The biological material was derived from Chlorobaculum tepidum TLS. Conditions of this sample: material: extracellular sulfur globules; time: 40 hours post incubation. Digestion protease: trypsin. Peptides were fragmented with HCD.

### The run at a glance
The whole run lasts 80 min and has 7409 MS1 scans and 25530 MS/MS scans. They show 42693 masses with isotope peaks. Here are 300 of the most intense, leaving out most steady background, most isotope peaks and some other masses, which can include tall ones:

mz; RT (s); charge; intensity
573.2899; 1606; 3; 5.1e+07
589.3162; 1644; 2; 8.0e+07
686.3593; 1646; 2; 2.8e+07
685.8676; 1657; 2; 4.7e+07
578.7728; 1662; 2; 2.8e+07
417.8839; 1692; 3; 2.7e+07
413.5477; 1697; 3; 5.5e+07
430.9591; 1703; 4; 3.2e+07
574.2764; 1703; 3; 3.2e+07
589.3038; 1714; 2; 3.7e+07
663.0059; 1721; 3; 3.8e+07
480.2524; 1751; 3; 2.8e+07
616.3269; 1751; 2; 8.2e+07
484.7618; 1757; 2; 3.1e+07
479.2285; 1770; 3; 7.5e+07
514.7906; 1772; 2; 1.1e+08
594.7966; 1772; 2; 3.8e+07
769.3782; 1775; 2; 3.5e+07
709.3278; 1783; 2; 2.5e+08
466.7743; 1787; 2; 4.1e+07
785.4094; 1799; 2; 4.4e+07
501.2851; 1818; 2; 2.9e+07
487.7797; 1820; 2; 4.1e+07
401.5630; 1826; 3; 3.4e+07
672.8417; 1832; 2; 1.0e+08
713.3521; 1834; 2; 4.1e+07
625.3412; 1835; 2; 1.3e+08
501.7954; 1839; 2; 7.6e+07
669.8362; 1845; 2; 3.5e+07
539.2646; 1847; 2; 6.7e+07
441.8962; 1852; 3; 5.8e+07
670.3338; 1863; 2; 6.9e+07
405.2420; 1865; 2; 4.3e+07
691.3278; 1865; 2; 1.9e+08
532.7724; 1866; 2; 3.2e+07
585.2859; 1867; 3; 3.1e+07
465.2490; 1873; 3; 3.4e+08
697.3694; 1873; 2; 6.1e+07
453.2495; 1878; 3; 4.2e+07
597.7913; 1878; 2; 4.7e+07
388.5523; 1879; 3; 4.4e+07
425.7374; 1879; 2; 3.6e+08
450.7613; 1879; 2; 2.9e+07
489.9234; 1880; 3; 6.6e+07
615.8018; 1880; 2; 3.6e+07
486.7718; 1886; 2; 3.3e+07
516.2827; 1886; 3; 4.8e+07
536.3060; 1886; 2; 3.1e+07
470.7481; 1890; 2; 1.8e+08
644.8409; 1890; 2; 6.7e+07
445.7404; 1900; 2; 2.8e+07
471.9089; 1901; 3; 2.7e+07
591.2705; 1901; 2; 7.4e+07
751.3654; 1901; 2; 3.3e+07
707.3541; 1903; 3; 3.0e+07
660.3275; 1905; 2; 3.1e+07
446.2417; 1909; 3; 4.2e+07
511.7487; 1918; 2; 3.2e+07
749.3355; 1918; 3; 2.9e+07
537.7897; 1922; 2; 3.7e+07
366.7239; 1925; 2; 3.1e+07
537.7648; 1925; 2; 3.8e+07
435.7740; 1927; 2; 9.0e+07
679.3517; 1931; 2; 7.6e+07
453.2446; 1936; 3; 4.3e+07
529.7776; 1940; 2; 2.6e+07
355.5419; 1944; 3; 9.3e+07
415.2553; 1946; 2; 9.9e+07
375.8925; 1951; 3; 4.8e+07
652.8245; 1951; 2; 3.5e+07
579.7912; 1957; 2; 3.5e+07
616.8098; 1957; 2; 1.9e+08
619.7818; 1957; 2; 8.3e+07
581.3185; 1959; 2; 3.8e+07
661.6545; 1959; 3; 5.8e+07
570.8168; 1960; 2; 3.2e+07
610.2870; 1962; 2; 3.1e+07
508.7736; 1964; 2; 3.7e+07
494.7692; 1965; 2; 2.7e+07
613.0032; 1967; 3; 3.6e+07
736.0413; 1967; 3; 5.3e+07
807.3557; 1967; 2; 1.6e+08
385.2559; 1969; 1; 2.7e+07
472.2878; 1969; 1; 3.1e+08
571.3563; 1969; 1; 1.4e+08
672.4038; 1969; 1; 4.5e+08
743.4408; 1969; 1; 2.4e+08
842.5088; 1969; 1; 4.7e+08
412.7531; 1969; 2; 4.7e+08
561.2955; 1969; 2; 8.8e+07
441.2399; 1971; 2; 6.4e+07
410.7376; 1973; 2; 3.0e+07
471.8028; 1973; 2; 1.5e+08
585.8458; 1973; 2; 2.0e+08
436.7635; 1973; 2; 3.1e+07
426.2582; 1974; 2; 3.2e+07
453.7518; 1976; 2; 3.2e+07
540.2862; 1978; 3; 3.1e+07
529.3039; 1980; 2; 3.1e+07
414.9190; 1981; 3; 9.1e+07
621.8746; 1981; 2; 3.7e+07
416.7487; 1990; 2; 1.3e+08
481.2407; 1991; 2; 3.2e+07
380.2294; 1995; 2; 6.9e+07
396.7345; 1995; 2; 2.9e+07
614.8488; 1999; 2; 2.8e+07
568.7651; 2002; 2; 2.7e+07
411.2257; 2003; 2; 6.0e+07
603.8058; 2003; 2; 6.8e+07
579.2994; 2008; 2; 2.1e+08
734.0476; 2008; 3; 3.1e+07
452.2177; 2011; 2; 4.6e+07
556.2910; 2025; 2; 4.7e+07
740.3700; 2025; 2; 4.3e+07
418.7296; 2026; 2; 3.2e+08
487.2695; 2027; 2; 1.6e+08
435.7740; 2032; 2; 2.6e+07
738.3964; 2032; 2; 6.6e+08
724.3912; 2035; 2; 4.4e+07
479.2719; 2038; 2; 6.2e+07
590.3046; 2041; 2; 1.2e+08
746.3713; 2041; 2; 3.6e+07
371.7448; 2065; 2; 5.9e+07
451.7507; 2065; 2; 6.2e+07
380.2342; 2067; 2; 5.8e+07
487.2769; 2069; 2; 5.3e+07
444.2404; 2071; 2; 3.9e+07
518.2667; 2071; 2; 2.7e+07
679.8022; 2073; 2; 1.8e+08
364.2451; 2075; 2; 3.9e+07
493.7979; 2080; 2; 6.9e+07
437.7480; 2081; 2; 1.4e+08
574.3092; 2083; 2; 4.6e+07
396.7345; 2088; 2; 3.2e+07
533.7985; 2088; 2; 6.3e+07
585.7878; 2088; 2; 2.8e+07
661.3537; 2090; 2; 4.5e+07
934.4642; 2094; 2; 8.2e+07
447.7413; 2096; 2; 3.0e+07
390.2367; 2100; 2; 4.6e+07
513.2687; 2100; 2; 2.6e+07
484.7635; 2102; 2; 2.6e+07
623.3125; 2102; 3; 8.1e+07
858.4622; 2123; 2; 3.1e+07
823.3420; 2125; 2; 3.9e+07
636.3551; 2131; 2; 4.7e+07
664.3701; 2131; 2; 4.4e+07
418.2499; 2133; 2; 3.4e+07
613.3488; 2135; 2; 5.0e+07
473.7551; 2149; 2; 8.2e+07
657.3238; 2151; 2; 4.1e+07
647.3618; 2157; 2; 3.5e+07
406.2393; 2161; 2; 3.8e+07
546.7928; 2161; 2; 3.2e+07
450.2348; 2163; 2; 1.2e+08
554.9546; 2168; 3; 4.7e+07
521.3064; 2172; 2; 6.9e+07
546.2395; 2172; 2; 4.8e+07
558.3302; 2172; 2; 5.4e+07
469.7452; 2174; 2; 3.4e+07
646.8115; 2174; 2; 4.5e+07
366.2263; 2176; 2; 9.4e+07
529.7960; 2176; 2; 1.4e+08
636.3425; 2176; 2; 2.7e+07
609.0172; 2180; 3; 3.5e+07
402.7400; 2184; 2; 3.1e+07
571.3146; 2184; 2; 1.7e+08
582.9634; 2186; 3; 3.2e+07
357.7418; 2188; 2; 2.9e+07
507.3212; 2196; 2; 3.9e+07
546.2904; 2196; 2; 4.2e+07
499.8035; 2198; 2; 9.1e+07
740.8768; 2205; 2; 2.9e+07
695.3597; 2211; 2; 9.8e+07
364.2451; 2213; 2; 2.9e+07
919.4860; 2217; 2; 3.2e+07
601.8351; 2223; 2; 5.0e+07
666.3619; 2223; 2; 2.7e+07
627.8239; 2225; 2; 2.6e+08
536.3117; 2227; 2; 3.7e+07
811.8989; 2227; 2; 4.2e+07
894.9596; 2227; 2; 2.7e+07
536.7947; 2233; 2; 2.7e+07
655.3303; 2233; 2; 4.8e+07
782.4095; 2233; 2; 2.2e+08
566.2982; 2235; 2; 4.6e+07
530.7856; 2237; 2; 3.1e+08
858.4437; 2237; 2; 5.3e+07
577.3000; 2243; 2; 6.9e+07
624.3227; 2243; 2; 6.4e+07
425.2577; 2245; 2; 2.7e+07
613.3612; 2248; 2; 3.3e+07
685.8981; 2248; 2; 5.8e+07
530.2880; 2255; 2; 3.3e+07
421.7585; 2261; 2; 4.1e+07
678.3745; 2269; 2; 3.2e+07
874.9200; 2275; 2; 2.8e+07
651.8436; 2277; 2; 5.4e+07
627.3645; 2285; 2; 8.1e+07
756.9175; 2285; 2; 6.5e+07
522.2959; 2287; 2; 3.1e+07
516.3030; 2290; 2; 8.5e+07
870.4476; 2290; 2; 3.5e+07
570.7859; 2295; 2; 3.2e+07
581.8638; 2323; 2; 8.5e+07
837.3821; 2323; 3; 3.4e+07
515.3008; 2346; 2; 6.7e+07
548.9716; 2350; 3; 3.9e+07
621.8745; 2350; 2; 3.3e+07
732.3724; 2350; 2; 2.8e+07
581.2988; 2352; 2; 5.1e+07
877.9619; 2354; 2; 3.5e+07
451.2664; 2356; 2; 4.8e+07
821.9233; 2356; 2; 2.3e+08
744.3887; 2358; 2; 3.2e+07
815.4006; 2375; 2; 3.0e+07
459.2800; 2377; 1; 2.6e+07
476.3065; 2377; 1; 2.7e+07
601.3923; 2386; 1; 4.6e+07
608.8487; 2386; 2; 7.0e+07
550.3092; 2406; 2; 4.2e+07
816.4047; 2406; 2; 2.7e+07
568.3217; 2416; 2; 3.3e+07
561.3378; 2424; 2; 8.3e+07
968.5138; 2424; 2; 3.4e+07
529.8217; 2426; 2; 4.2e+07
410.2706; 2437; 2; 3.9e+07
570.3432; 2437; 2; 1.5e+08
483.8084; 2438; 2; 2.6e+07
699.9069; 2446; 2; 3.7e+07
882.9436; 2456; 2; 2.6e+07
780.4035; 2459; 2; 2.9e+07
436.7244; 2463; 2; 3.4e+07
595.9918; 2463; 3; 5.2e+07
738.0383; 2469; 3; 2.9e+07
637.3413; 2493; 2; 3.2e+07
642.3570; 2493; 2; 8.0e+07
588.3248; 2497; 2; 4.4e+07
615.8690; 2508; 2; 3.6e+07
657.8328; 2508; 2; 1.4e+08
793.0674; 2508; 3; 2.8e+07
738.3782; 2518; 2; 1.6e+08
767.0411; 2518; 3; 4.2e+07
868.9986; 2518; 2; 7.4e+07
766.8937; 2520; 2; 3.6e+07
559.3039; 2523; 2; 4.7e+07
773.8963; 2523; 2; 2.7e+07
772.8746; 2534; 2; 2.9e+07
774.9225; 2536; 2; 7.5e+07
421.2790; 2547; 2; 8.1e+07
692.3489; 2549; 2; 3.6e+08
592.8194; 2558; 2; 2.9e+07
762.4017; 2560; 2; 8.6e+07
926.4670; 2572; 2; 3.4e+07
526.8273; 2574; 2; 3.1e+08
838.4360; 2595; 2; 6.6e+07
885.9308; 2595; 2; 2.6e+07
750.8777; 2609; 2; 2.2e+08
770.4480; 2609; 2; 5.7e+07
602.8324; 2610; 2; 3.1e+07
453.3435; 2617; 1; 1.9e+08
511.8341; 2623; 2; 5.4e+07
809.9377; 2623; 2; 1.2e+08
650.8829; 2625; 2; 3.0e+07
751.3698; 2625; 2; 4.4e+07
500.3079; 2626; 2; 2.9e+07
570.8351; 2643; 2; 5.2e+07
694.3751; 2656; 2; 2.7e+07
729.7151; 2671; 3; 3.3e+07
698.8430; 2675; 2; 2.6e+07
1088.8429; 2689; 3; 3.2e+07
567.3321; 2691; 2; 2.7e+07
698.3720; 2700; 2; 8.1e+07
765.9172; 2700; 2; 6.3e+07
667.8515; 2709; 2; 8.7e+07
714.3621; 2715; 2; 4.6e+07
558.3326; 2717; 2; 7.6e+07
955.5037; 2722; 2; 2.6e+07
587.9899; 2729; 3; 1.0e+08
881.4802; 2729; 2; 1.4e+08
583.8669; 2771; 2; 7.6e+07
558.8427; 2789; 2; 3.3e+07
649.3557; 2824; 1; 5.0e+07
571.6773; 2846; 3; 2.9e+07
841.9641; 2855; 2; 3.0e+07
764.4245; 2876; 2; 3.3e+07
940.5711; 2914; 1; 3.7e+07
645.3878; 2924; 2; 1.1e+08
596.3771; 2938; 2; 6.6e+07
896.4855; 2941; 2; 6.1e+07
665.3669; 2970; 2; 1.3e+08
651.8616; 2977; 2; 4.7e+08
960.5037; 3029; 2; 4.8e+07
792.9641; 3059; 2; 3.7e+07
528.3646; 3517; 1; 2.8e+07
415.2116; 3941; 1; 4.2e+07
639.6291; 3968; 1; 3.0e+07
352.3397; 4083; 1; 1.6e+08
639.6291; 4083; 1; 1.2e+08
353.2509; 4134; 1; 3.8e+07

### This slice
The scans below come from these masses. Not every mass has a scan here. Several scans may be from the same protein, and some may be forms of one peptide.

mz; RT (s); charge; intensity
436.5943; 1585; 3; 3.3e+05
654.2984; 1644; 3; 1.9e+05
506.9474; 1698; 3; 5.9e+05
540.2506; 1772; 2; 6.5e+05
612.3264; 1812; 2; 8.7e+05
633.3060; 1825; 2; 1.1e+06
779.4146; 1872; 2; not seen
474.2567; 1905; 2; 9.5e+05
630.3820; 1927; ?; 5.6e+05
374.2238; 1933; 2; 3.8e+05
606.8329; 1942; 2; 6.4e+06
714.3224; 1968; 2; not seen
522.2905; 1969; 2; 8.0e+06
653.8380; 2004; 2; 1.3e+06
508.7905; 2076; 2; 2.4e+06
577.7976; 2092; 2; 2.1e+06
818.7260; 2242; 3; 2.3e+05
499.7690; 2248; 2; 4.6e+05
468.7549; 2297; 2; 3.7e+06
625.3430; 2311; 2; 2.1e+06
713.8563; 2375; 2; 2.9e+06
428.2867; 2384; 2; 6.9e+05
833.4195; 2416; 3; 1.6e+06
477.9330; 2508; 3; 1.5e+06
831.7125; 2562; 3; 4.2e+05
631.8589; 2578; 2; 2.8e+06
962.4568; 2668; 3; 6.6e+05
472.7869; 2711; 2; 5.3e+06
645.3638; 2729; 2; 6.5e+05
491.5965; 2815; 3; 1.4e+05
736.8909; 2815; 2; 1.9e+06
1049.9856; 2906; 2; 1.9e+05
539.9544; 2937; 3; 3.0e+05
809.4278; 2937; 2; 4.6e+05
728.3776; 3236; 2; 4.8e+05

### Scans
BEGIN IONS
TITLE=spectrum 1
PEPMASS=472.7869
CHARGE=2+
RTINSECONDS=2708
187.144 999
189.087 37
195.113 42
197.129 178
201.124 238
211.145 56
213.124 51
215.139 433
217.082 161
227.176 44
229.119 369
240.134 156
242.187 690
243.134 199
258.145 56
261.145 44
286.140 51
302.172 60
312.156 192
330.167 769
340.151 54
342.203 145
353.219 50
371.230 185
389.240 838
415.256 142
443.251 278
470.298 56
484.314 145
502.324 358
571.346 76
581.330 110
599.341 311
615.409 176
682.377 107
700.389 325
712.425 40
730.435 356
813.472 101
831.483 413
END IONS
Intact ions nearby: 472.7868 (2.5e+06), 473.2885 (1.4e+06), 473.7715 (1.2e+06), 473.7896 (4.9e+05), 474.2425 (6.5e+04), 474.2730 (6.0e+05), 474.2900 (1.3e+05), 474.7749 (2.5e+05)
Explained peaks:
- 187.144: a2
- 189.087: internal TD-CO
- 197.129: b2-H2O
- 201.124: internal DI-CO
- 215.139: b2
- 217.082: internal TD
- 227.176: internal IL
- 229.119: internal DI
- 240.134: internal KE-H2O
- 242.187: internal LK
- 243.134: y2-H2O
- 258.145: internal KE
- 261.145: y2
- 302.172: a3
- 312.156: b3-H2O
- 330.167: b3
- 342.203: internal DIL
- 371.230: y3-H2O
- 389.240: y3
- 415.256: a4
- 443.251: b4
- 470.298: internal DILK
- 484.314: y4-H2O
- 502.324: y4
- 615.409: y5
- 712.425: y6-H2O
- 730.435: y6
- 813.472: b7
- 831.483: y7
Plausible peptides:
1. ITDILKEL	99%

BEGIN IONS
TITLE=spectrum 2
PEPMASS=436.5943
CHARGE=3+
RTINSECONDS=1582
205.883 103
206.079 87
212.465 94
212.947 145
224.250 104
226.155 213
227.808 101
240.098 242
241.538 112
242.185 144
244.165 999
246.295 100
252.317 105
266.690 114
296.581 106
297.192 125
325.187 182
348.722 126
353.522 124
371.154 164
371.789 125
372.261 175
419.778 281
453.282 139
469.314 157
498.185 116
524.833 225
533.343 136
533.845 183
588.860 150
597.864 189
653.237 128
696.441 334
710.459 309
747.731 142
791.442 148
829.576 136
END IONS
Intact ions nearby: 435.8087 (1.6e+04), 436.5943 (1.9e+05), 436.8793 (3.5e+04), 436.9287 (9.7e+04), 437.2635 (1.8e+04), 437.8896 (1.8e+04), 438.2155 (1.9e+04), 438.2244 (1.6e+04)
Explained peaks: no ion series assigned
Plausible peptides: no reliable match

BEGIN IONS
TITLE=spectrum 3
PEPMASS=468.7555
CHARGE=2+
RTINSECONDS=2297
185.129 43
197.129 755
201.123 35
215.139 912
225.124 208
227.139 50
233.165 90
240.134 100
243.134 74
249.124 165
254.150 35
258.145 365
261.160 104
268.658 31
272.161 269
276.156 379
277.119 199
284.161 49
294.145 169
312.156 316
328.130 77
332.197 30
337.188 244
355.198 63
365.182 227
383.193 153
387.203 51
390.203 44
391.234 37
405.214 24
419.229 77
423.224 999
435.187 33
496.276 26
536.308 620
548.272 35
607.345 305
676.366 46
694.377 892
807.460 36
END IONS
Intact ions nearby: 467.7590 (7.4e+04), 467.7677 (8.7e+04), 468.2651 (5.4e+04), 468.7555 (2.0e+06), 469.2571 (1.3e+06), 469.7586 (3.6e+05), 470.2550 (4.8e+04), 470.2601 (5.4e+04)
Explained peaks:
- 185.129: internal AI
- 201.123: internal LS
- 215.139: a2
- 225.124: b2-H2O
- 233.165: internal IF-CO
- 243.134: b2
- 249.124: internal FE-CO
- 254.150: internal LSA-H2O
- 258.145: y2-H2O
- 261.160: internal IF
- 268.658: y4 2+
- 272.161: internal LSA
- 276.156: y2
- 277.119: internal FE
- 312.156: b3-H2O
- 332.197: internal AIF
- 383.193: b4-H2O
- 390.203: internal IFE
- 405.214: y3-H2O
- 419.229: internal SAIF
- 423.224: y3
- 496.276: b5-H2O
- 536.308: y4
- 607.345: y5
- 676.366: y6-H2O
- 694.377: y6
- 807.460: y7
Plausible peptides:
1. ELSAIFEK	99%

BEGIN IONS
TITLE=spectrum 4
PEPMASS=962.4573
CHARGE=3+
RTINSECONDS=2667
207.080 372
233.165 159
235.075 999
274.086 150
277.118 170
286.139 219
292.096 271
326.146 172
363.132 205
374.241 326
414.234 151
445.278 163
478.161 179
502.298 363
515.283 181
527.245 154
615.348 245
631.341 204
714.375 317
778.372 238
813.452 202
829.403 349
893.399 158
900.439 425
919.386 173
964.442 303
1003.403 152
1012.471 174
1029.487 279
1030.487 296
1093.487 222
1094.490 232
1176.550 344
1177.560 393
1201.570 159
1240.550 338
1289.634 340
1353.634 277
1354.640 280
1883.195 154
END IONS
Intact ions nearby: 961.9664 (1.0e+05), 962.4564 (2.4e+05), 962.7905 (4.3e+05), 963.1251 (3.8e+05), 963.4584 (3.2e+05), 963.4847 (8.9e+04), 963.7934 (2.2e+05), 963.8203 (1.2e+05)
Explained peaks:
- 207.080: a2
- 235.075: b2
- 274.086: b3-H2O
- 277.118: internal FE
- 286.139: internal DAV
- 292.096: b3
- 363.132: b4
- 374.241: y3
- 414.234: internal KDAV
- 445.278: y4
- 478.161: b5
- 502.298: y5
- 527.245: b6-CH4SO
- 631.341: y6
- 714.375: y7-CH4SO
- 778.372: y7
- 829.403: y8-CH4SO
- 893.399: y8
- 900.439: y9-CH4SO
- 919.386: b9
- 964.442: y9
- 1029.487: y10-CH4SO
- 1030.487: y10-CH4SO 13C
- 1093.487: y10
- 1094.490: y10 13C
- 1176.550: y11-CH4SO
- 1177.560: y11-CH4SO 13C
- 1240.550: y11
- 1289.634: y12-CH4SO
- 1353.634: y12
- 1354.640: y12 13C
Plausible peptides:
1. M[Oxidation]SGADLEQASLKDAVLFEADM[Oxidation]EGANLK	99%

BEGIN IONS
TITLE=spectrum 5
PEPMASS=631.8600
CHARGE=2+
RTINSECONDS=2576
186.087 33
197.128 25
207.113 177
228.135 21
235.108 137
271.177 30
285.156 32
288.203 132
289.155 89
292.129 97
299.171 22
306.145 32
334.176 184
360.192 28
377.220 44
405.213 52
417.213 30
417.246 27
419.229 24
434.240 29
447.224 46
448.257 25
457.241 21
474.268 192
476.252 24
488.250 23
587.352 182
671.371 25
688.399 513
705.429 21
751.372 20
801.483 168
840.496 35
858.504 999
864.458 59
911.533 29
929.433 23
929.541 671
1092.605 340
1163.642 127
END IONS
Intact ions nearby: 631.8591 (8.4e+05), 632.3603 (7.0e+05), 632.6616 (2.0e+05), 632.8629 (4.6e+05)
Explained peaks:
- 207.113: internal AY-CO
- 235.108: internal AY
- 271.177: y2-NH3
- 288.203: y2
- 292.129: internal YAG
- 306.145: internal AYA
- 334.176: b3
- 377.220: a4
- 405.213: b4
- 417.246: y3
- 457.241: y4-NH3
- 474.268: y4
- 587.352: y5
- 671.371: y6-NH3
- 688.399: y6
- 801.483: y7
- 840.496: y8-H2O
- 858.504: y8
- 911.533: y9-H2O
- 929.541: y9
- 1092.605: y10
- 1163.642: y11
Plausible peptides:
1. VAYAGLTLGELR	99%

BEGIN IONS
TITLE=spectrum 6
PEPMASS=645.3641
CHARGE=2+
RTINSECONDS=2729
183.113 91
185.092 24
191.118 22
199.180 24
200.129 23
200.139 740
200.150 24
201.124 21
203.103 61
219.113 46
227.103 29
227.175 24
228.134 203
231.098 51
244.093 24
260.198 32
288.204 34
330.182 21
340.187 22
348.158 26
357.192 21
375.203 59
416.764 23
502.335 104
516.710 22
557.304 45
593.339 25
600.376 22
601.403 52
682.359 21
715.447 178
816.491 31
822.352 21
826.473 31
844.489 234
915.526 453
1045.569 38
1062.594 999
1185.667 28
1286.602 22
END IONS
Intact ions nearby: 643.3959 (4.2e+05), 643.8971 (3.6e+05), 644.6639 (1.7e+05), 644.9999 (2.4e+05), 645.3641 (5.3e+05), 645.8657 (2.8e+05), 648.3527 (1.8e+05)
Explained peaks:
- 183.113: internal VT-H2O
- 191.118: internal FA-CO
- 199.180: internal LL-CO
- 200.139: a2
- 201.124: internal VT
- 219.113: internal FA
- 227.175: internal LL
- 228.134: b2
- 244.093: internal EN
- 288.204: y2
- 348.158: internal FAE
- 357.192: b3-H2O
- 375.203: b3
- 502.335: y4
- 601.403: y5
- 715.447: y6
- 826.473: y7-H2O
- 844.489: y7
- 915.526: y8
- 1045.569: y9-NH3
- 1062.594: y9
Plausible peptides:
1. NIFAENVTLLR	99%

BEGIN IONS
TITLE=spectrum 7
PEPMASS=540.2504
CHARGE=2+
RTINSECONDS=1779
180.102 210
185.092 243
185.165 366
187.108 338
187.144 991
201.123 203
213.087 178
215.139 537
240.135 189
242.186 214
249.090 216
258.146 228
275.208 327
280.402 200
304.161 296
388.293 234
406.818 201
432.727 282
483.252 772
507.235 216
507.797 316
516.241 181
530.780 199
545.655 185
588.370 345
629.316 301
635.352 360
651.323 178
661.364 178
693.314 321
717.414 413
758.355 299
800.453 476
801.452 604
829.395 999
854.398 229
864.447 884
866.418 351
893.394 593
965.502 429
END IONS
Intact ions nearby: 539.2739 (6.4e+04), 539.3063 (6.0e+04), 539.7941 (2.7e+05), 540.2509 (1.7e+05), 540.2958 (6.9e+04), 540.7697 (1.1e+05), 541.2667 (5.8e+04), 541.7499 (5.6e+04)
Explained peaks:
- 187.108: b2
- 240.135: b3-H2O
- 258.146: b3
- 507.235: y4
- 629.316: y5-CH4SO
- 693.314: y5
- 758.355: b7
- 829.395: y7-CH4SO
- 893.394: y7
Plausible peptides:
1. SVAEWNAM[Oxidation]R	99%

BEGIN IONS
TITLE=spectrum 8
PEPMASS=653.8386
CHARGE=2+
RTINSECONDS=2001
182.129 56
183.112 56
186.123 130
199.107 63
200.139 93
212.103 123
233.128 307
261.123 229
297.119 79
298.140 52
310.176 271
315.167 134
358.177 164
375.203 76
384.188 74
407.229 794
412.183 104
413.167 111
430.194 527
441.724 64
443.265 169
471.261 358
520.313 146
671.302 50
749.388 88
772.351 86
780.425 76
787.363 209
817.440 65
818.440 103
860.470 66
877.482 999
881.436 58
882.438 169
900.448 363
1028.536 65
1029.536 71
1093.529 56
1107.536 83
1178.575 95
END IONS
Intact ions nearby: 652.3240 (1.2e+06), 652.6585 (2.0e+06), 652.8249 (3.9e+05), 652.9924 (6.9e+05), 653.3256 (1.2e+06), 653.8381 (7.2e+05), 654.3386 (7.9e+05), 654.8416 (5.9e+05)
Explained peaks:
- 182.129: b2-H2O
- 183.112: b2-NH3
- 200.139: b2
- 233.128: internal PY-CO
- 261.123: internal PY
- 298.140: b3-NH3
- 310.176: y2
- 315.167: b3
- 358.177: internal PPY
- 407.229: y3
- 412.183: b4-H2O
- 413.167: b4-NH3
- 430.194: b4
- 441.724: b8-H2O 2+
- 471.261: internal PPYL
- 520.313: y4
- 780.425: y6
- 787.363: b7
- 877.482: y7
- 882.438: b8-H2O
- 900.448: b8
- 1107.536: y9
- 1178.575: y10
Plausible peptides:
1. KADDPPYLPYK	99%

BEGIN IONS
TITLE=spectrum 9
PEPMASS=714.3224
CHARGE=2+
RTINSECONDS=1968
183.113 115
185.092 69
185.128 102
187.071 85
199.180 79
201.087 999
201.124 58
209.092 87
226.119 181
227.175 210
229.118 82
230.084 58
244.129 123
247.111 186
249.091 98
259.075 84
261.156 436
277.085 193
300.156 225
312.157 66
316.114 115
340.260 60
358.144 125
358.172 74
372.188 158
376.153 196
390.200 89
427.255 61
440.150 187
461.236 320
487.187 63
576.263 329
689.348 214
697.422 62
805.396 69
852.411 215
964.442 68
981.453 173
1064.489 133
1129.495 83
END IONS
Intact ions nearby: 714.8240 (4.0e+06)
Explained peaks:
- 187.071: internal DA
- 201.087: b2
- 201.124: internal EV-CO
- 229.118: internal EV
- 244.129: y2-NH3
- 247.111: internal VM[Oxidation]
- 249.091: internal M[Oxidation]E-CO
- 259.075: internal M[Oxidation]E-H2O
- 261.156: y2
- 277.085: internal M[Oxidation]E
- 300.156: b3
- 316.114: internal DAE
- 358.144: internal EVM[Oxidation]-H2O
- 372.188: y3-H2O
- 376.153: internal EVM[Oxidation]
- 390.200: y3
- 440.150: internal M[Oxidation]EY
- 461.236: y4
- 576.263: y5
- 689.348: y6
- 852.411: y7
- 981.453: y8
- 1064.489: y9-CH4SO
Plausible peptides:
1. AEVM[Oxidation]EYLDAENK	99%

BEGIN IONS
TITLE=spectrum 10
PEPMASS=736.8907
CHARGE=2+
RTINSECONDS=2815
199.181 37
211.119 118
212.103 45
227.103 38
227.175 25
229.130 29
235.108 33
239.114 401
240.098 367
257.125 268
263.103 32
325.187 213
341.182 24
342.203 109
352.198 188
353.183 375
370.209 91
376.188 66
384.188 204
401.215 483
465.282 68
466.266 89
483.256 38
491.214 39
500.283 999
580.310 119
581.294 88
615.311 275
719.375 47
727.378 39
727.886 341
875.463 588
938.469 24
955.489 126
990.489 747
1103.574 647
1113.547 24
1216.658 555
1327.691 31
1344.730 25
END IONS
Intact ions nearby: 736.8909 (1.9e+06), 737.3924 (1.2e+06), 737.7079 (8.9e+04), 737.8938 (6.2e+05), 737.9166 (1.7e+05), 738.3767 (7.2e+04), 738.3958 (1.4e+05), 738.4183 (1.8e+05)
Explained peaks:
- 199.181: internal IL-CO
- 227.103: internal PE
- 227.175: internal IL
- 229.130: a2
- 235.108: internal DF-CO
- 239.114: b2-H2O
- 240.098: b2-NH3
- 257.125: b2
- 263.103: internal DF
- 342.203: internal ILD
- 352.198: b3-H2O
- 353.183: b3-NH3
- 370.209: b3
- 376.188: internal LDF
- 384.188: y3-NH3
- 401.215: y3
- 465.282: b4-H2O
- 466.266: b4-NH3
- 483.256: y4-NH3
- 491.214: internal DFID
- 500.283: y4
- 580.310: b5-H2O
- 581.294: b5-NH3
- 615.311: y5
- 727.378: b6-H2O
- 727.886: precursor-H2O 2+
- 875.463: y7
- 955.489: b8-H2O
- 990.489: y8
- 1103.574: y9
- 1216.658: y10
- 1327.691: y11-NH3
Plausible peptides:
1. QQILDFIDVPER	99%

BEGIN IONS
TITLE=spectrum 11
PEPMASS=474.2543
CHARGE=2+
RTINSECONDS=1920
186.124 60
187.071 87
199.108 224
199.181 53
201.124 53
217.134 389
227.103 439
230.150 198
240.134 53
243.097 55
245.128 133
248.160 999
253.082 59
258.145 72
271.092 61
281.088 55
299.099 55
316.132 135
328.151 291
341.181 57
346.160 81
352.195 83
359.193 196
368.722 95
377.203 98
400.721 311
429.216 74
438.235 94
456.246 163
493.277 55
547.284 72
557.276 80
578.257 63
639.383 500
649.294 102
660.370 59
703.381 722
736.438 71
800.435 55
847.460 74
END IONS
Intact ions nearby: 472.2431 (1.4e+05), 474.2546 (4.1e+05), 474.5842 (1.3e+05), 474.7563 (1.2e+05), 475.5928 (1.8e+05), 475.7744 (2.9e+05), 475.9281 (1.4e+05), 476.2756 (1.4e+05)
Explained peaks:
- 217.134: a2
- 245.128: b2
- 258.145: y2-NH3
- 316.132: internal PAM[Oxidation]
- 352.195: y6 2+
- 368.722: y7-CH4SO 2+
- 400.721: y7 2+
- 429.216: internal PAM[Oxidation]L
- 557.276: internal PAM[Oxidation]LQ
- 639.383: y6-CH4SO
- 703.381: y6
- 736.438: y7-CH4SO
- 800.435: y7
Plausible peptides:
1. FPPAM[Oxidation]LQK	25%

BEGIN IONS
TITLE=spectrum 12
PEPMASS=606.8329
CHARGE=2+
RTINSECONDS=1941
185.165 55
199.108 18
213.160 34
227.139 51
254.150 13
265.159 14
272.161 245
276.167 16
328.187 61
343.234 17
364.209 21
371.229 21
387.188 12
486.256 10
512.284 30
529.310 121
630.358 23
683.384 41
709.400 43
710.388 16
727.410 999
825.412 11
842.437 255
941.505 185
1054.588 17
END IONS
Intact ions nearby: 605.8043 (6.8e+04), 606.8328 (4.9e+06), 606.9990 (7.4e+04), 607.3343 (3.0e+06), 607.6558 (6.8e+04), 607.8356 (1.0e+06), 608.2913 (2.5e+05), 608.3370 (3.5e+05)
Explained peaks:
- 185.165: internal IV-CO
- 199.108: internal PT
- 213.160: internal IV
- 254.150: b3-H2O
- 272.161: b3
- 276.167: y2
- 328.187: internal IVD
- 343.234: a4
- 364.209: y7 2+
- 371.229: b4
- 486.256: b5
- 512.284: y5-NH3
- 529.310: y5
- 630.358: y6
- 709.400: y7-H2O
- 710.388: y7-NH3
- 727.410: y7
- 825.412: y8-NH3
- 842.437: y8
- 941.505: y9
- 1054.588: y10
Plausible peptides:
1. SAIVDPTPGVTR	99%

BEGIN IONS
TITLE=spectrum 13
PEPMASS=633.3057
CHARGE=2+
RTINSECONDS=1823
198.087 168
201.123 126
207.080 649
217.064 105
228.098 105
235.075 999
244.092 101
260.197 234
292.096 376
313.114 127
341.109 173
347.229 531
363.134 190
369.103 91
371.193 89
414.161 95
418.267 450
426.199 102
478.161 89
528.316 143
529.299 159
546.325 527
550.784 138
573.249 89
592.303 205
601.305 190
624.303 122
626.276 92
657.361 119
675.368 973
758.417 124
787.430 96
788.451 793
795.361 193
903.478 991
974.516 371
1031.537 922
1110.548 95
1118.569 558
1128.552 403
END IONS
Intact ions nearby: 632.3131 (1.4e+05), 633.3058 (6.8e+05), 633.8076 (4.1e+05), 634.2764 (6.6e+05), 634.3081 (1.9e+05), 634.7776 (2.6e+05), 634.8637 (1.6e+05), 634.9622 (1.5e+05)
Against scan 4, this peptide measures about 1619.75 Da lighter. Shared peaks include scan 4's b2, b3, b4 and b5.
Explained peaks:
- 201.123: internal SL
- 207.080: a2
- 217.064: b2-H2O
- 228.098: b3-CH4SO
- 235.075: b2
- 244.092: internal GAD
- 260.197: y2
- 292.096: b3
- 347.229: y3
- 363.134: b4
- 371.193: internal LEQ
- 414.161: b5-CH4SO
- 418.267: y4
- 478.161: b5
- 528.316: y5-H2O
- 529.299: y5-NH3
- 546.325: y5
- 550.784: y11-H2O 2+
- 601.305: precursor-CH4SO 2+
- 624.303: precursor-H2O 2+
- 657.361: y6-H2O
- 675.368: y6
- 788.451: y7
- 903.478: y8
- 974.516: y9
- 1031.537: y10
- 1118.569: y11
Plausible peptides:
1. M[Oxidation]SGADLEQASLK	99%

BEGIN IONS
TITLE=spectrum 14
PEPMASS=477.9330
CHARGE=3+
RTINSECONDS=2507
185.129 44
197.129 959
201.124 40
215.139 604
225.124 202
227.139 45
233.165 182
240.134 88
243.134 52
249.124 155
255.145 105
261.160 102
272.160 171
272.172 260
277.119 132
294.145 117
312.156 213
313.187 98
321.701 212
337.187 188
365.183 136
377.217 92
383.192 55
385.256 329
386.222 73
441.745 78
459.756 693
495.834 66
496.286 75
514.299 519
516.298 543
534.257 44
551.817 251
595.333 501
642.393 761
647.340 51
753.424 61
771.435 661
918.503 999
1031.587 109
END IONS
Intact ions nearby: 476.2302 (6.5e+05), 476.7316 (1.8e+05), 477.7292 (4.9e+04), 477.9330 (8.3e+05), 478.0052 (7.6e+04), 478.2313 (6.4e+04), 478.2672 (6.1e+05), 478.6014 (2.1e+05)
Compared with scan 3, the neutral mass is about 495.28 Da heavier. The peaks in common include that scan's b2. Shifted by that mass, divided by the ion's charge: scan 3's y2 to 771.435 (y6 here), y4 to 1031.587 (y8 here), y4 2+ to 516.298 (y8 2+ here).
Explained peaks:
- 185.129: internal AI
- 201.124: internal LS
- 215.139: a2
- 225.124: b2-H2O
- 233.165: internal IF-CO
- 243.134: b2
- 249.124: internal FE-CO
- 255.145: y2-NH3
- 261.160: internal IF
- 272.160: internal LSA
- 272.172: y2
- 277.119: internal FE
- 312.156: b3-H2O
- 313.187: y5-NH3 2+
- 321.701: y5 2+
- 377.217: y6-H2O 2+
- 383.192: b4-H2O
- 385.256: y3
- 386.222: y6 2+
- 496.286: y4-H2O
- 514.299: y4
- 516.298: y8 2+
- 534.257: internal FEKE
- 551.817: y9 2+
- 595.333: y10 2+
- 642.393: y5
- 753.424: y6-H2O
- 771.435: y6
- 918.503: b8
- 1031.587: y8
Plausible peptides:
1. ELSAIFEKELPR	99%

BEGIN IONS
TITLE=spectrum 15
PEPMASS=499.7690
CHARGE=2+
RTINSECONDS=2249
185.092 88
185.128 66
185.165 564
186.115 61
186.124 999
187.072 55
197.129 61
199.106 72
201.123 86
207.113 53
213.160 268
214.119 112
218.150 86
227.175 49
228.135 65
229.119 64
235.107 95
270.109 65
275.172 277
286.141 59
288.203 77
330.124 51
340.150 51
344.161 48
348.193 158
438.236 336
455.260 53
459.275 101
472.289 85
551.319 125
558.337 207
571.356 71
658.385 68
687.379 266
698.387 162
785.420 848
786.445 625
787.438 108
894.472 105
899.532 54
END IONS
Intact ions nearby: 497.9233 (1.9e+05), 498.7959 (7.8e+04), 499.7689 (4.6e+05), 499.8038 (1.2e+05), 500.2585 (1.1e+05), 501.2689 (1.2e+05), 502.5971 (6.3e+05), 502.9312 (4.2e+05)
Explained peaks:
- 186.124: a2
- 201.123: y2-NH3
- 207.113: internal SF-CO
- 214.119: b2
- 218.150: y2
- 235.107: internal SF
- 275.172: y3
- 348.193: internal SFL
- 438.236: y4
- 551.319: y5
- 698.387: y6
- 785.420: y7
Plausible peptides:
1. NVSFLYGAK	99%

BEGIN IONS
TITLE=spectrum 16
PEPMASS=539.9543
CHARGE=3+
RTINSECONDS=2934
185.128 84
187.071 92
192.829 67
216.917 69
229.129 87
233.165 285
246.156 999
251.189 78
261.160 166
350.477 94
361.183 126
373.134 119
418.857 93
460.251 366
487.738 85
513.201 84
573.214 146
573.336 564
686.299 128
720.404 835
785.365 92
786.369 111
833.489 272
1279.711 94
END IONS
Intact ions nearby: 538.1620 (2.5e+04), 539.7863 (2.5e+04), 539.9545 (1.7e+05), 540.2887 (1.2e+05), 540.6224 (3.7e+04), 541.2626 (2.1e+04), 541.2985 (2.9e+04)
Explained peaks:
- 185.128: b2
- 187.071: internal DA
- 229.129: y2-NH3
- 233.165: internal IF-CO
- 246.156: y2
- 261.160: internal IF
- 361.183: y3
- 373.134: internal DADA
- 460.251: y4
- 573.336: y5
- 686.299: b7
- 720.404: y6
- 785.365: b8
- 833.489: y7
Plausible peptides:
1. AIEDADAVIFIVDAR	99%

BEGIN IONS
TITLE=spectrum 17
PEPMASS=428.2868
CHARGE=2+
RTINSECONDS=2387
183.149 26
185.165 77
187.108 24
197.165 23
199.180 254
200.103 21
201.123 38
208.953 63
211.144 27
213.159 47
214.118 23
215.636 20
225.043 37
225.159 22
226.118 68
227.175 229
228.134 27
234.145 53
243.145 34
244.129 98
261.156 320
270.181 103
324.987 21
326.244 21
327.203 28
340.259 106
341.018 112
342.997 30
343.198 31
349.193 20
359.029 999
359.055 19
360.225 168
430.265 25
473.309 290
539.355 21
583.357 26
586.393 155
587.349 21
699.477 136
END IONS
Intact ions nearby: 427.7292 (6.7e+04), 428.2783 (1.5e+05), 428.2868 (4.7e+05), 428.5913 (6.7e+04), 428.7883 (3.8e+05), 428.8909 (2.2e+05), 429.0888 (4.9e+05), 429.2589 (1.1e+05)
Explained peaks:
- 243.145: y2-H2O
- 244.129: y2-NH3
- 261.156: y2
- 270.181: b3
- 326.244: internal VLI
- 327.203: internal LVN
- 340.259: internal LIL
- 343.198: y3-NH3
- 360.225: y3
- 473.309: y4
- 586.393: y5
- 699.477: y6
Plausible peptides:
1. GVLILVNK	99%

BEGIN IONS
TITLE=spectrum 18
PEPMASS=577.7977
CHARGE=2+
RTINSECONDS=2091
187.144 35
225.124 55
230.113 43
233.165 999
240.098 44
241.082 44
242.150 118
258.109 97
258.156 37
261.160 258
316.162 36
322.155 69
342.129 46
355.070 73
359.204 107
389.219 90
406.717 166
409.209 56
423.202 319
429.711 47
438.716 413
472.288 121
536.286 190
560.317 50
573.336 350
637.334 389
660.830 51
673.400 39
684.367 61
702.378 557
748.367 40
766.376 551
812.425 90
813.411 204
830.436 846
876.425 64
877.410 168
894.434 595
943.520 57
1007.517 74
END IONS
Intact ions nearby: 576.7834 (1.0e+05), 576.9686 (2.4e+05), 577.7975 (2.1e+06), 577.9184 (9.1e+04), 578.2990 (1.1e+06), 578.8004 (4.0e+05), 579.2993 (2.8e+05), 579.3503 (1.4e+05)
Explained peaks:
- 230.113: internal QE-CO
- 233.165: a2
- 240.098: internal QE-H2O
- 242.150: internal LQ
- 258.109: internal QE
- 258.156: y2-CH4SO
- 261.160: b2
- 322.155: y2
- 359.204: y3-CH4SO
- 389.219: b3
- 423.202: y3
- 438.716: y7-H2O 2+
- 472.288: y4-CH4SO
- 536.286: y4
- 573.336: y5-CH4SO
- 637.334: y5
- 702.378: y6-CH4SO
- 748.367: y6-H2O
- 766.376: y6
- 830.436: y7-CH4SO
- 876.425: y7-H2O
- 877.410: y7-NH3
- 894.434: y7
- 943.520: y8-CH4SO
- 1007.517: y8
Plausible peptides:
1. FLQETLTM[Oxidation]R	99%

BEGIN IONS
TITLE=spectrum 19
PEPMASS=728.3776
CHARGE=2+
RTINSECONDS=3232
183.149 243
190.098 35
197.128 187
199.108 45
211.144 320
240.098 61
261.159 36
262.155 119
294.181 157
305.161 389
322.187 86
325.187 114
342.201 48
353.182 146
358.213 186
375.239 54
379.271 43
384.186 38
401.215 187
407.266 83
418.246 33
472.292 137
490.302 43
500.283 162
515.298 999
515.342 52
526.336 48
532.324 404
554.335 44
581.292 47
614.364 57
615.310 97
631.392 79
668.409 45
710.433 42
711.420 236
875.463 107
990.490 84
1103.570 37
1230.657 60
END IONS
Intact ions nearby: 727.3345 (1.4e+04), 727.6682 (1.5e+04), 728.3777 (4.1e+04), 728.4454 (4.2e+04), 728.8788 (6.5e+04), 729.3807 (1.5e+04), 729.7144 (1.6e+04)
Compared with scan 10, this peptide measures about 17.03 Da lighter. Shared peaks include that scan's y3, y4, y5, y7, y8 and y9. Shifted by that mass: scan 10's b2 to 240.098, b3 to 353.182.
Explained peaks:
- 240.098: b2
- 325.187: a3
- 342.201: internal ILD
- 353.182: b3
- 384.186: y3-NH3
- 401.215: y3
- 500.283: y4
- 581.292: b5
- 615.310: y5
- 875.463: y7
- 990.490: y8
- 1103.570: y9
Plausible peptides:
1. [Gln->pyro-Glu]-QQILDFIDVPER	99%

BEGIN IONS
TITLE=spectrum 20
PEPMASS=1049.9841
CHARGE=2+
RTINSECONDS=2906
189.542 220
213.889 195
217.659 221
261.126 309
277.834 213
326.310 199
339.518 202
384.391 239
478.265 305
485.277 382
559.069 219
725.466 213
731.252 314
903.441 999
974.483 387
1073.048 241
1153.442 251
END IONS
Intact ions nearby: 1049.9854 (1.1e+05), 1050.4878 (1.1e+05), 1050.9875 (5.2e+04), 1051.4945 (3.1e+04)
Explained peaks:
- 485.277: b4
- 903.441: y8
- 974.483: y9
Plausible peptides:
1. [Gln->pyro-Glu]-QFLLM[Oxidation]DTGGYAPENDTLSK	60%

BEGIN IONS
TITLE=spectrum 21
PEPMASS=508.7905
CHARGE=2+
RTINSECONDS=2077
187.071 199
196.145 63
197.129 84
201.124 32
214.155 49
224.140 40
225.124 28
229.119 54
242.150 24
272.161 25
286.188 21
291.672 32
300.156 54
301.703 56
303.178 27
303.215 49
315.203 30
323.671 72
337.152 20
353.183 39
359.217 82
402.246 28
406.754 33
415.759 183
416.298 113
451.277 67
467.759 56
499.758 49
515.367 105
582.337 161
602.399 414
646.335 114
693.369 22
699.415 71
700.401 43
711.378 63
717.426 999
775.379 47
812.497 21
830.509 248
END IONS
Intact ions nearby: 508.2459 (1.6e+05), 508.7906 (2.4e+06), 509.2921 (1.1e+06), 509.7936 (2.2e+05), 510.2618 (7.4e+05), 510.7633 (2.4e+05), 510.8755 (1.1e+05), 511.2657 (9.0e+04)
Explained peaks:
- 187.071: b2
- 201.124: internal ID-CO
- 229.119: internal ID
- 272.161: a3
- 286.188: y2-NH3
- 300.156: b3
- 301.703: y5 2+
- 303.215: y2
- 359.217: y6 2+
- 406.754: y7-H2O 2+
- 415.759: y7 2+
- 416.298: y3
- 451.277: y8 2+
- 515.367: y4
- 602.399: y5
- 699.415: y6-H2O
- 700.401: y6-NH3
- 717.426: y6
- 812.497: y7-H2O
- 830.509: y7
Plausible peptides:
1. DAIDSVLKR	99%

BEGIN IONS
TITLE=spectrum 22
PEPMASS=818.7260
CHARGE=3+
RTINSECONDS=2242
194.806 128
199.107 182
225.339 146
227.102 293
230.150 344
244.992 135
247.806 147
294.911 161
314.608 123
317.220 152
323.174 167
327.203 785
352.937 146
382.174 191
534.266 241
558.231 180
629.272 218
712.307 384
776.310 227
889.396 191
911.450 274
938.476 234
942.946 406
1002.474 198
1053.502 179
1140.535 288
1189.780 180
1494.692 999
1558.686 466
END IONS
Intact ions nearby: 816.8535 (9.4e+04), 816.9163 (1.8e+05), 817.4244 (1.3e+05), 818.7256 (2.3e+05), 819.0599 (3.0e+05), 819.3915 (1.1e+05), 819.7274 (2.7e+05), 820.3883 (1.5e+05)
Explained peaks:
- 327.203: internal PTK
- 382.174: b5-H2O
- 558.231: y4
- 629.272: y5
- 712.307: y6-CH4SO
- 776.310: y6
- 889.396: y7
- 938.476: y8-CH4SO
- 942.946: y16 2+
- 1002.474: y8
- 1053.502: y9-CH4SO
- 1140.535: b22 2+
- 1494.692: y13-CH4SO
- 1558.686: y13
Plausible peptides:
1. GGPSTGLPTKPEQSDLLM[Oxidation]AM[Dioxidation]YGR	35%

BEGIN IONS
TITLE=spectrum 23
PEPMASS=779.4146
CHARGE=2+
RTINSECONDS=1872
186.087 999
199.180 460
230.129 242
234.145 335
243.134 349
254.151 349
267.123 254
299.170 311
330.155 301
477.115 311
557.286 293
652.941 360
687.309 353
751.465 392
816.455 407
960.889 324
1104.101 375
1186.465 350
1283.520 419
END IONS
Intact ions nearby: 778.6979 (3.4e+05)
Explained peaks:
- 186.087: b2
- 234.145: y2
- 299.170: b3
- 816.455: y8
Plausible peptides:
1. ANLEDAKLNGANLSK	90%

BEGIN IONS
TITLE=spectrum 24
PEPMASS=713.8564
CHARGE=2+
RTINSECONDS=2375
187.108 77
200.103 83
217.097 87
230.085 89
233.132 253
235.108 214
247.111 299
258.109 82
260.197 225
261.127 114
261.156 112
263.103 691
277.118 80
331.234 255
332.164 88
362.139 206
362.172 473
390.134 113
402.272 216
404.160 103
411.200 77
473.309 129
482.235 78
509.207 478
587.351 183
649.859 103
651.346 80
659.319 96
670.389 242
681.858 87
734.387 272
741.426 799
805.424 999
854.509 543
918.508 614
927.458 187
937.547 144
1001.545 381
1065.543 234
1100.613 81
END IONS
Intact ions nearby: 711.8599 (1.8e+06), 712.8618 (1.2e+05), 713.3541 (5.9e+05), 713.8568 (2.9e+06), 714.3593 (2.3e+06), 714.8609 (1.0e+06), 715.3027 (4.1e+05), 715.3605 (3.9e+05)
Explained peaks:
- 233.132: internal M[Oxidation]I-CO
- 235.108: a2
- 247.111: internal VM[Oxidation]
- 260.197: y2
- 261.127: internal M[Oxidation]I
- 263.103: b2
- 331.234: y3
- 332.164: internal M[Oxidation]IA
- 362.139: internal DVM[Oxidation]
- 362.172: b3
- 402.272: y4
- 404.160: internal AM[Oxidation]NA
- 473.309: y5
- 509.207: b4
- 587.351: y6
- 670.389: y7-CH4SO
- 681.858: precursor-CH4SO 2+
- 734.387: y7
- 741.426: y8-CH4SO
- 805.424: y8
- 854.509: y9-CH4SO
- 918.508: y9
- 1001.545: y10-CH4SO
- 1065.543: y10
- 1100.613: y11-CH4SO
Plausible peptides:
1. FDVM[Oxidation]IAM[Oxidation]NAAALK	99%

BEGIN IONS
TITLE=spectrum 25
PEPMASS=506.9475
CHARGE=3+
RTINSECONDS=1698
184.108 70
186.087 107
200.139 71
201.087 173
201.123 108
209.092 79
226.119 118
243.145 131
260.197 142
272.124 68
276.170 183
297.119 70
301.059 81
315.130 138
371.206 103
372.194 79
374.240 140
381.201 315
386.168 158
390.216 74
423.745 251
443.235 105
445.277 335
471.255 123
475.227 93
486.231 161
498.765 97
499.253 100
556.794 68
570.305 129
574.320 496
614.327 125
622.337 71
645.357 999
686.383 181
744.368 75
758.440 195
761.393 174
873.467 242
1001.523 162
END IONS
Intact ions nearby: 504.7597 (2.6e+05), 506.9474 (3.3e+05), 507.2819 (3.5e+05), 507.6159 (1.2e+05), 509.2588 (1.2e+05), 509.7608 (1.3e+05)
Explained peaks:
- 186.087: internal AN
- 201.087: internal AE
- 243.145: internal KN
- 260.197: y2
- 272.124: internal AEA
- 276.170: b2
- 297.119: internal EAN-H2O
- 315.130: internal EAN
- 371.206: internal NKQ
- 372.194: b6-H2O 2+
- 374.240: y3
- 381.201: b6 2+
- 386.168: internal AEAN
- 390.216: b3
- 445.277: y4
- 486.231: internal NKQD
- 574.320: y5
- 622.337: y11 2+
- 645.357: y6
- 686.383: y12 2+
- 744.368: b6-NH3
- 758.440: y7
- 761.393: b6
- 873.467: y8
- 1001.523: y9
Plausible peptides:
1. FKNKQDIAEANIK	99%

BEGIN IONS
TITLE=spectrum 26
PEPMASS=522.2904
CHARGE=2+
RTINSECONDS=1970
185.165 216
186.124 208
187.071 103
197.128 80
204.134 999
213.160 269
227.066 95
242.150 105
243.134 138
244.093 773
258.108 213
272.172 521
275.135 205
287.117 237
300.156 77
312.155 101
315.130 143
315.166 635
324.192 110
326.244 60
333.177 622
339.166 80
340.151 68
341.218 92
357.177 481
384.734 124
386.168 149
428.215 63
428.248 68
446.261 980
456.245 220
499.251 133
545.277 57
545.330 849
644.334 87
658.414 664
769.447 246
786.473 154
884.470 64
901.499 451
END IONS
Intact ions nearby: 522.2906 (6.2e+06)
Explained peaks:
- 185.165: internal LV-CO
- 186.124: y2-H2O
- 187.071: internal AD
- 204.134: y2
- 213.160: internal LV
- 242.150: internal QL
- 243.134: internal LE
- 244.093: internal DQ
- 258.108: b3
- 300.156: internal LEG
- 315.130: internal ADQ
- 315.166: y3-H2O
- 326.244: internal LVL
- 333.177: y3
- 341.218: internal QLV
- 357.177: internal DQL
- 384.734: y7-H2O 2+
- 386.168: b4
- 428.215: internal ADQL
- 428.248: y4-H2O
- 446.261: y4
- 456.245: internal DQLV
- 499.251: b5
- 545.330: y5
- 658.414: y6
- 769.447: y7-NH3
- 786.473: y7
- 884.470: y8-NH3
- 901.499: y8
Plausible peptides:
1. AADQLVLEGK	99%

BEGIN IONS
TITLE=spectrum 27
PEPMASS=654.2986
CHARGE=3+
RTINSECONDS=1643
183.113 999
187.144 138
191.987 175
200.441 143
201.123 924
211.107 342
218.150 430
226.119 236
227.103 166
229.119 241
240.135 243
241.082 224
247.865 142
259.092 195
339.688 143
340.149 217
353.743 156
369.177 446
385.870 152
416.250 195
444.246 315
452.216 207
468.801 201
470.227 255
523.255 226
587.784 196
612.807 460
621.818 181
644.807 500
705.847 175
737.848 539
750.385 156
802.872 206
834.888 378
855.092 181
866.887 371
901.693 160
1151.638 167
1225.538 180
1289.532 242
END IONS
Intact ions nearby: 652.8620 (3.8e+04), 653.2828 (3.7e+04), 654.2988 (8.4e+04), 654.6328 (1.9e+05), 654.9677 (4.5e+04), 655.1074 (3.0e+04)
Explained peaks:
- 201.123: a2
- 211.107: b2-H2O
- 218.150: y2
- 229.119: b2
- 340.149: b3-H2O
- 444.246: y4
- 587.784: y10 2+
- 612.807: y11-CH4SO 2+
- 644.807: y11 2+
- 705.847: y12-CH4SO 2+
- 737.848: y12 2+
- 834.888: y14-CH4SO 2+
- 866.887: y14 2+
Plausible peptides:
1. EVEEWNAM[Oxidation]RQNNPEAK	90%

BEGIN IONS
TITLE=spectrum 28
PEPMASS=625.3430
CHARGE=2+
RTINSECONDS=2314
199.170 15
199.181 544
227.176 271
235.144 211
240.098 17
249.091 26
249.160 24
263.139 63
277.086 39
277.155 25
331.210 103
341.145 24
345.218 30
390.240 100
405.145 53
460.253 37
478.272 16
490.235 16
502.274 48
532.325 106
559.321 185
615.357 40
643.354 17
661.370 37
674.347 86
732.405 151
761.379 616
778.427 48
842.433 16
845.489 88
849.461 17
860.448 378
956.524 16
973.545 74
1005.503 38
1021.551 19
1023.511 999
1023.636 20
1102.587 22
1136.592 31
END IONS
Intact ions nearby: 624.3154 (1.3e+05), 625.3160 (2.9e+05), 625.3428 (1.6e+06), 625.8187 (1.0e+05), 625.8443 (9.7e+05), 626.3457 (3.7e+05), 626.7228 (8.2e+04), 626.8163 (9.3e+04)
Explained peaks:
- 199.181: a2
- 227.176: b2
- 235.144: internal YV-CO
- 249.160: internal IY-CO
- 263.139: internal YV
- 277.155: internal IY
- 331.210: y3
- 390.240: b3
- 460.253: y4
- 559.321: y5
- 674.347: y6
- 761.379: y7
- 842.433: y8-H2O
- 860.448: y8
- 1005.503: y9-H2O
- 1023.511: y9
- 1136.592: y10
Plausible peptides:
1. LIYVSDVEGVR	99%
Another precursor seems to contribute: M[Oxidation]EQIAEPFIR, 2+, precursor 625.32. Ions: b2 277.086, b3 405.145, y4 532.325, y5 661.370, y6 732.405, y7 845.489, y8 973.545, y9 1102.587

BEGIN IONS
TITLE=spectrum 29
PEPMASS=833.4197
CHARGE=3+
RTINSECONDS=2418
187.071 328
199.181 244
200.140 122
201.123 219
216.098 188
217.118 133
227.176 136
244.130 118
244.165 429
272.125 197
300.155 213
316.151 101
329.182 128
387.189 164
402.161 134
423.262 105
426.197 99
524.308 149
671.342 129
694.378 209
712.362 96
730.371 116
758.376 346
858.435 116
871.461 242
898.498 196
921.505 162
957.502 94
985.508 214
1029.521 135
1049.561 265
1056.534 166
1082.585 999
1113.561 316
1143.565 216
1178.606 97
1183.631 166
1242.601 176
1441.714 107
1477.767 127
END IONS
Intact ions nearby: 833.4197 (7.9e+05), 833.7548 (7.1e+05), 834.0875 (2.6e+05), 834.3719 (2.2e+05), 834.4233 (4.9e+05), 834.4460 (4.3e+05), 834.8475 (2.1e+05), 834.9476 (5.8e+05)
Explained peaks:
- 187.071: b2
- 216.098: internal SGA
- 300.155: b3
- 316.151: internal DLS
- 329.182: internal LSGA
- 387.189: b4
- 423.262: y3
- 426.197: b5-H2O
- 524.308: y4
- 671.342: y5
- 694.378: y6-CH4SO
- 758.376: y6
- 871.461: y7
- 921.505: y8-CH4SO
- 985.508: y8
- 1029.521: b11
- 1049.561: y10-CH4SO
- 1056.534: y9
- 1113.561: y10
- 1143.565: b12
- 1178.606: y11-CH4SO
- 1242.601: y11
Plausible peptides:
1. ADLSGASLDKANLEGANLSM[Oxidation]TYLK	99%

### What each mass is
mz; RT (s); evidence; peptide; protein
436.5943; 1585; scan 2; unassigned; -
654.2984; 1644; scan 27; EVEEWNAM[Oxidation]RQNNPEAK; Pentapeptide repeat family protein (Q8KAT8)
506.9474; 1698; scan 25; FKNKQDIAEANIK; Alpha oxoglutarate ferredoxin oxidoreductase, alpha subunit (Q8KG07)
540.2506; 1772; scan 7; SVAEWNAM[Oxidation]R; Pentapeptide repeat family protein (Q8KAT8)
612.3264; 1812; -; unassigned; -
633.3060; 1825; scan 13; M[Oxidation]SGADLEQASLK; Pentapeptide repeat family protein (Q8KAT8)
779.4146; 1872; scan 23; ANLEDAKLNGANLSK; Pentapeptide repeat family protein (Q8KAT8)
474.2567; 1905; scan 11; FPPAM[Oxidation]LQK (only a guess); rsuA, if the peptide is right
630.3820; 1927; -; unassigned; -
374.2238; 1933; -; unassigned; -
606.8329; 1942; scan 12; SAIVDPTPGVTR; der
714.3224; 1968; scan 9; AEVM[Oxidation]EYLDAENK; rbfA
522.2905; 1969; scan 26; AADQLVLEGK; rsuA
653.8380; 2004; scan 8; KADDPPYLPYK; Alpha oxoglutarate ferredoxin oxidoreductase, alpha subunit (Q8KG07)
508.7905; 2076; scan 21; DAIDSVLKR; der
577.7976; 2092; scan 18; FLQETLTM[Oxidation]R; der
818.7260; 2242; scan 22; GGPSTGLPTKPEQSDLLM[Oxidation]AM[Dioxidation]YGR (only a guess); Alpha oxoglutarate ferredoxin oxidoreductase, alpha subunit (Q8KG07), if the peptide is right
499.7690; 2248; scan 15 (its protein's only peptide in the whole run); NVSFLYGAK; hydG-1 (rests on one peptide)
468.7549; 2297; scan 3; ELSAIFEK; rbfA
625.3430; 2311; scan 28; LIYVSDVEGVR; argB
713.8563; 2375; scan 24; FDVM[Oxidation]IAM[Oxidation]NAAALK; Alpha oxoglutarate ferredoxin oxidoreductase, alpha subunit (Q8KG07)
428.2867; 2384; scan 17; GVLILVNK; der
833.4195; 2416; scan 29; ADLSGASLDKANLEGANLSM[Oxidation]TYLK; Pentapeptide repeat family protein (Q8KAT8)
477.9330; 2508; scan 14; ELSAIFEKELPR; rbfA
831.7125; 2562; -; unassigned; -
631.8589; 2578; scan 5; VAYAGLTLGELR; rsuA
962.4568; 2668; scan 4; M[Oxidation]SGADLEQASLKDAVLFEADM[Oxidation]EGANLK; Pentapeptide repeat family protein (Q8KAT8)
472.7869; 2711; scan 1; ITDILKEL; Alpha oxoglutarate ferredoxin oxidoreductase, alpha subunit (Q8KG07)
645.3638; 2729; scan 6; NIFAENVTLLR; argB
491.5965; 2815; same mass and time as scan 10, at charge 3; QQILDFIDVPER; rsuA
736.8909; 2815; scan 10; QQILDFIDVPER; rsuA
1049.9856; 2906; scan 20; [Gln->pyro-Glu]-QFLLM[Oxidation]DTGGYAPENDTLSK (uncertain); der, if the peptide is right
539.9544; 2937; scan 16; AIEDADAVIFIVDAR; der
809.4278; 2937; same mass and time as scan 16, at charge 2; AIEDADAVIFIVDAR; der
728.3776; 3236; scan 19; [Gln->pyro-Glu]-QQILDFIDVPER; rsuA

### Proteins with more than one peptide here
- Scans 1, 8, 24 and 25: 4 peptides of Alpha oxoglutarate ferredoxin oxidoreductase, alpha subunit (CT0163, Q8KG07). These scans cover residues 88-100, 200-212, 445-455 and 620-627 of its 627 residues. Scan 22 may belong here too.
- Scans 3, 9 and 14: 3 peptides of Ribosome-binding factor A (rbfA, Q8KFT0). These scans cover residues 15-26 and 59-70 of its 120 residues.
- Scans 4, 7, 13, 23, 27 and 29: 6 peptides of Pentapeptide repeat family protein (CT2067, Q8KAT8). These scans cover residues 37-45, 58-72, 78-101, 145-171 and 259-274 of its 439 residues.
- Scans 5, 10, 19 and 26: 3 peptides of Pseudouridine synthase (rsuA, Q8KF53). These scans cover residues 26-35, 93-104 and 214-225 of its 247 residues. Scan 11 may belong here too.
- Scans 6 and 28: 2 peptides of Acetylglutamate kinase (argB, P59297). These scans cover residues 33-43 and 190-200 of its 285 residues.
- Scans 12, 16, 17, 18 and 21: 5 peptides of GTPase Der (der, Q8KBK3). These scans cover residues 27-38, 78-92, 214-222, 290-297 and 364-372 of its 437 residues. Scan 20 may belong here too.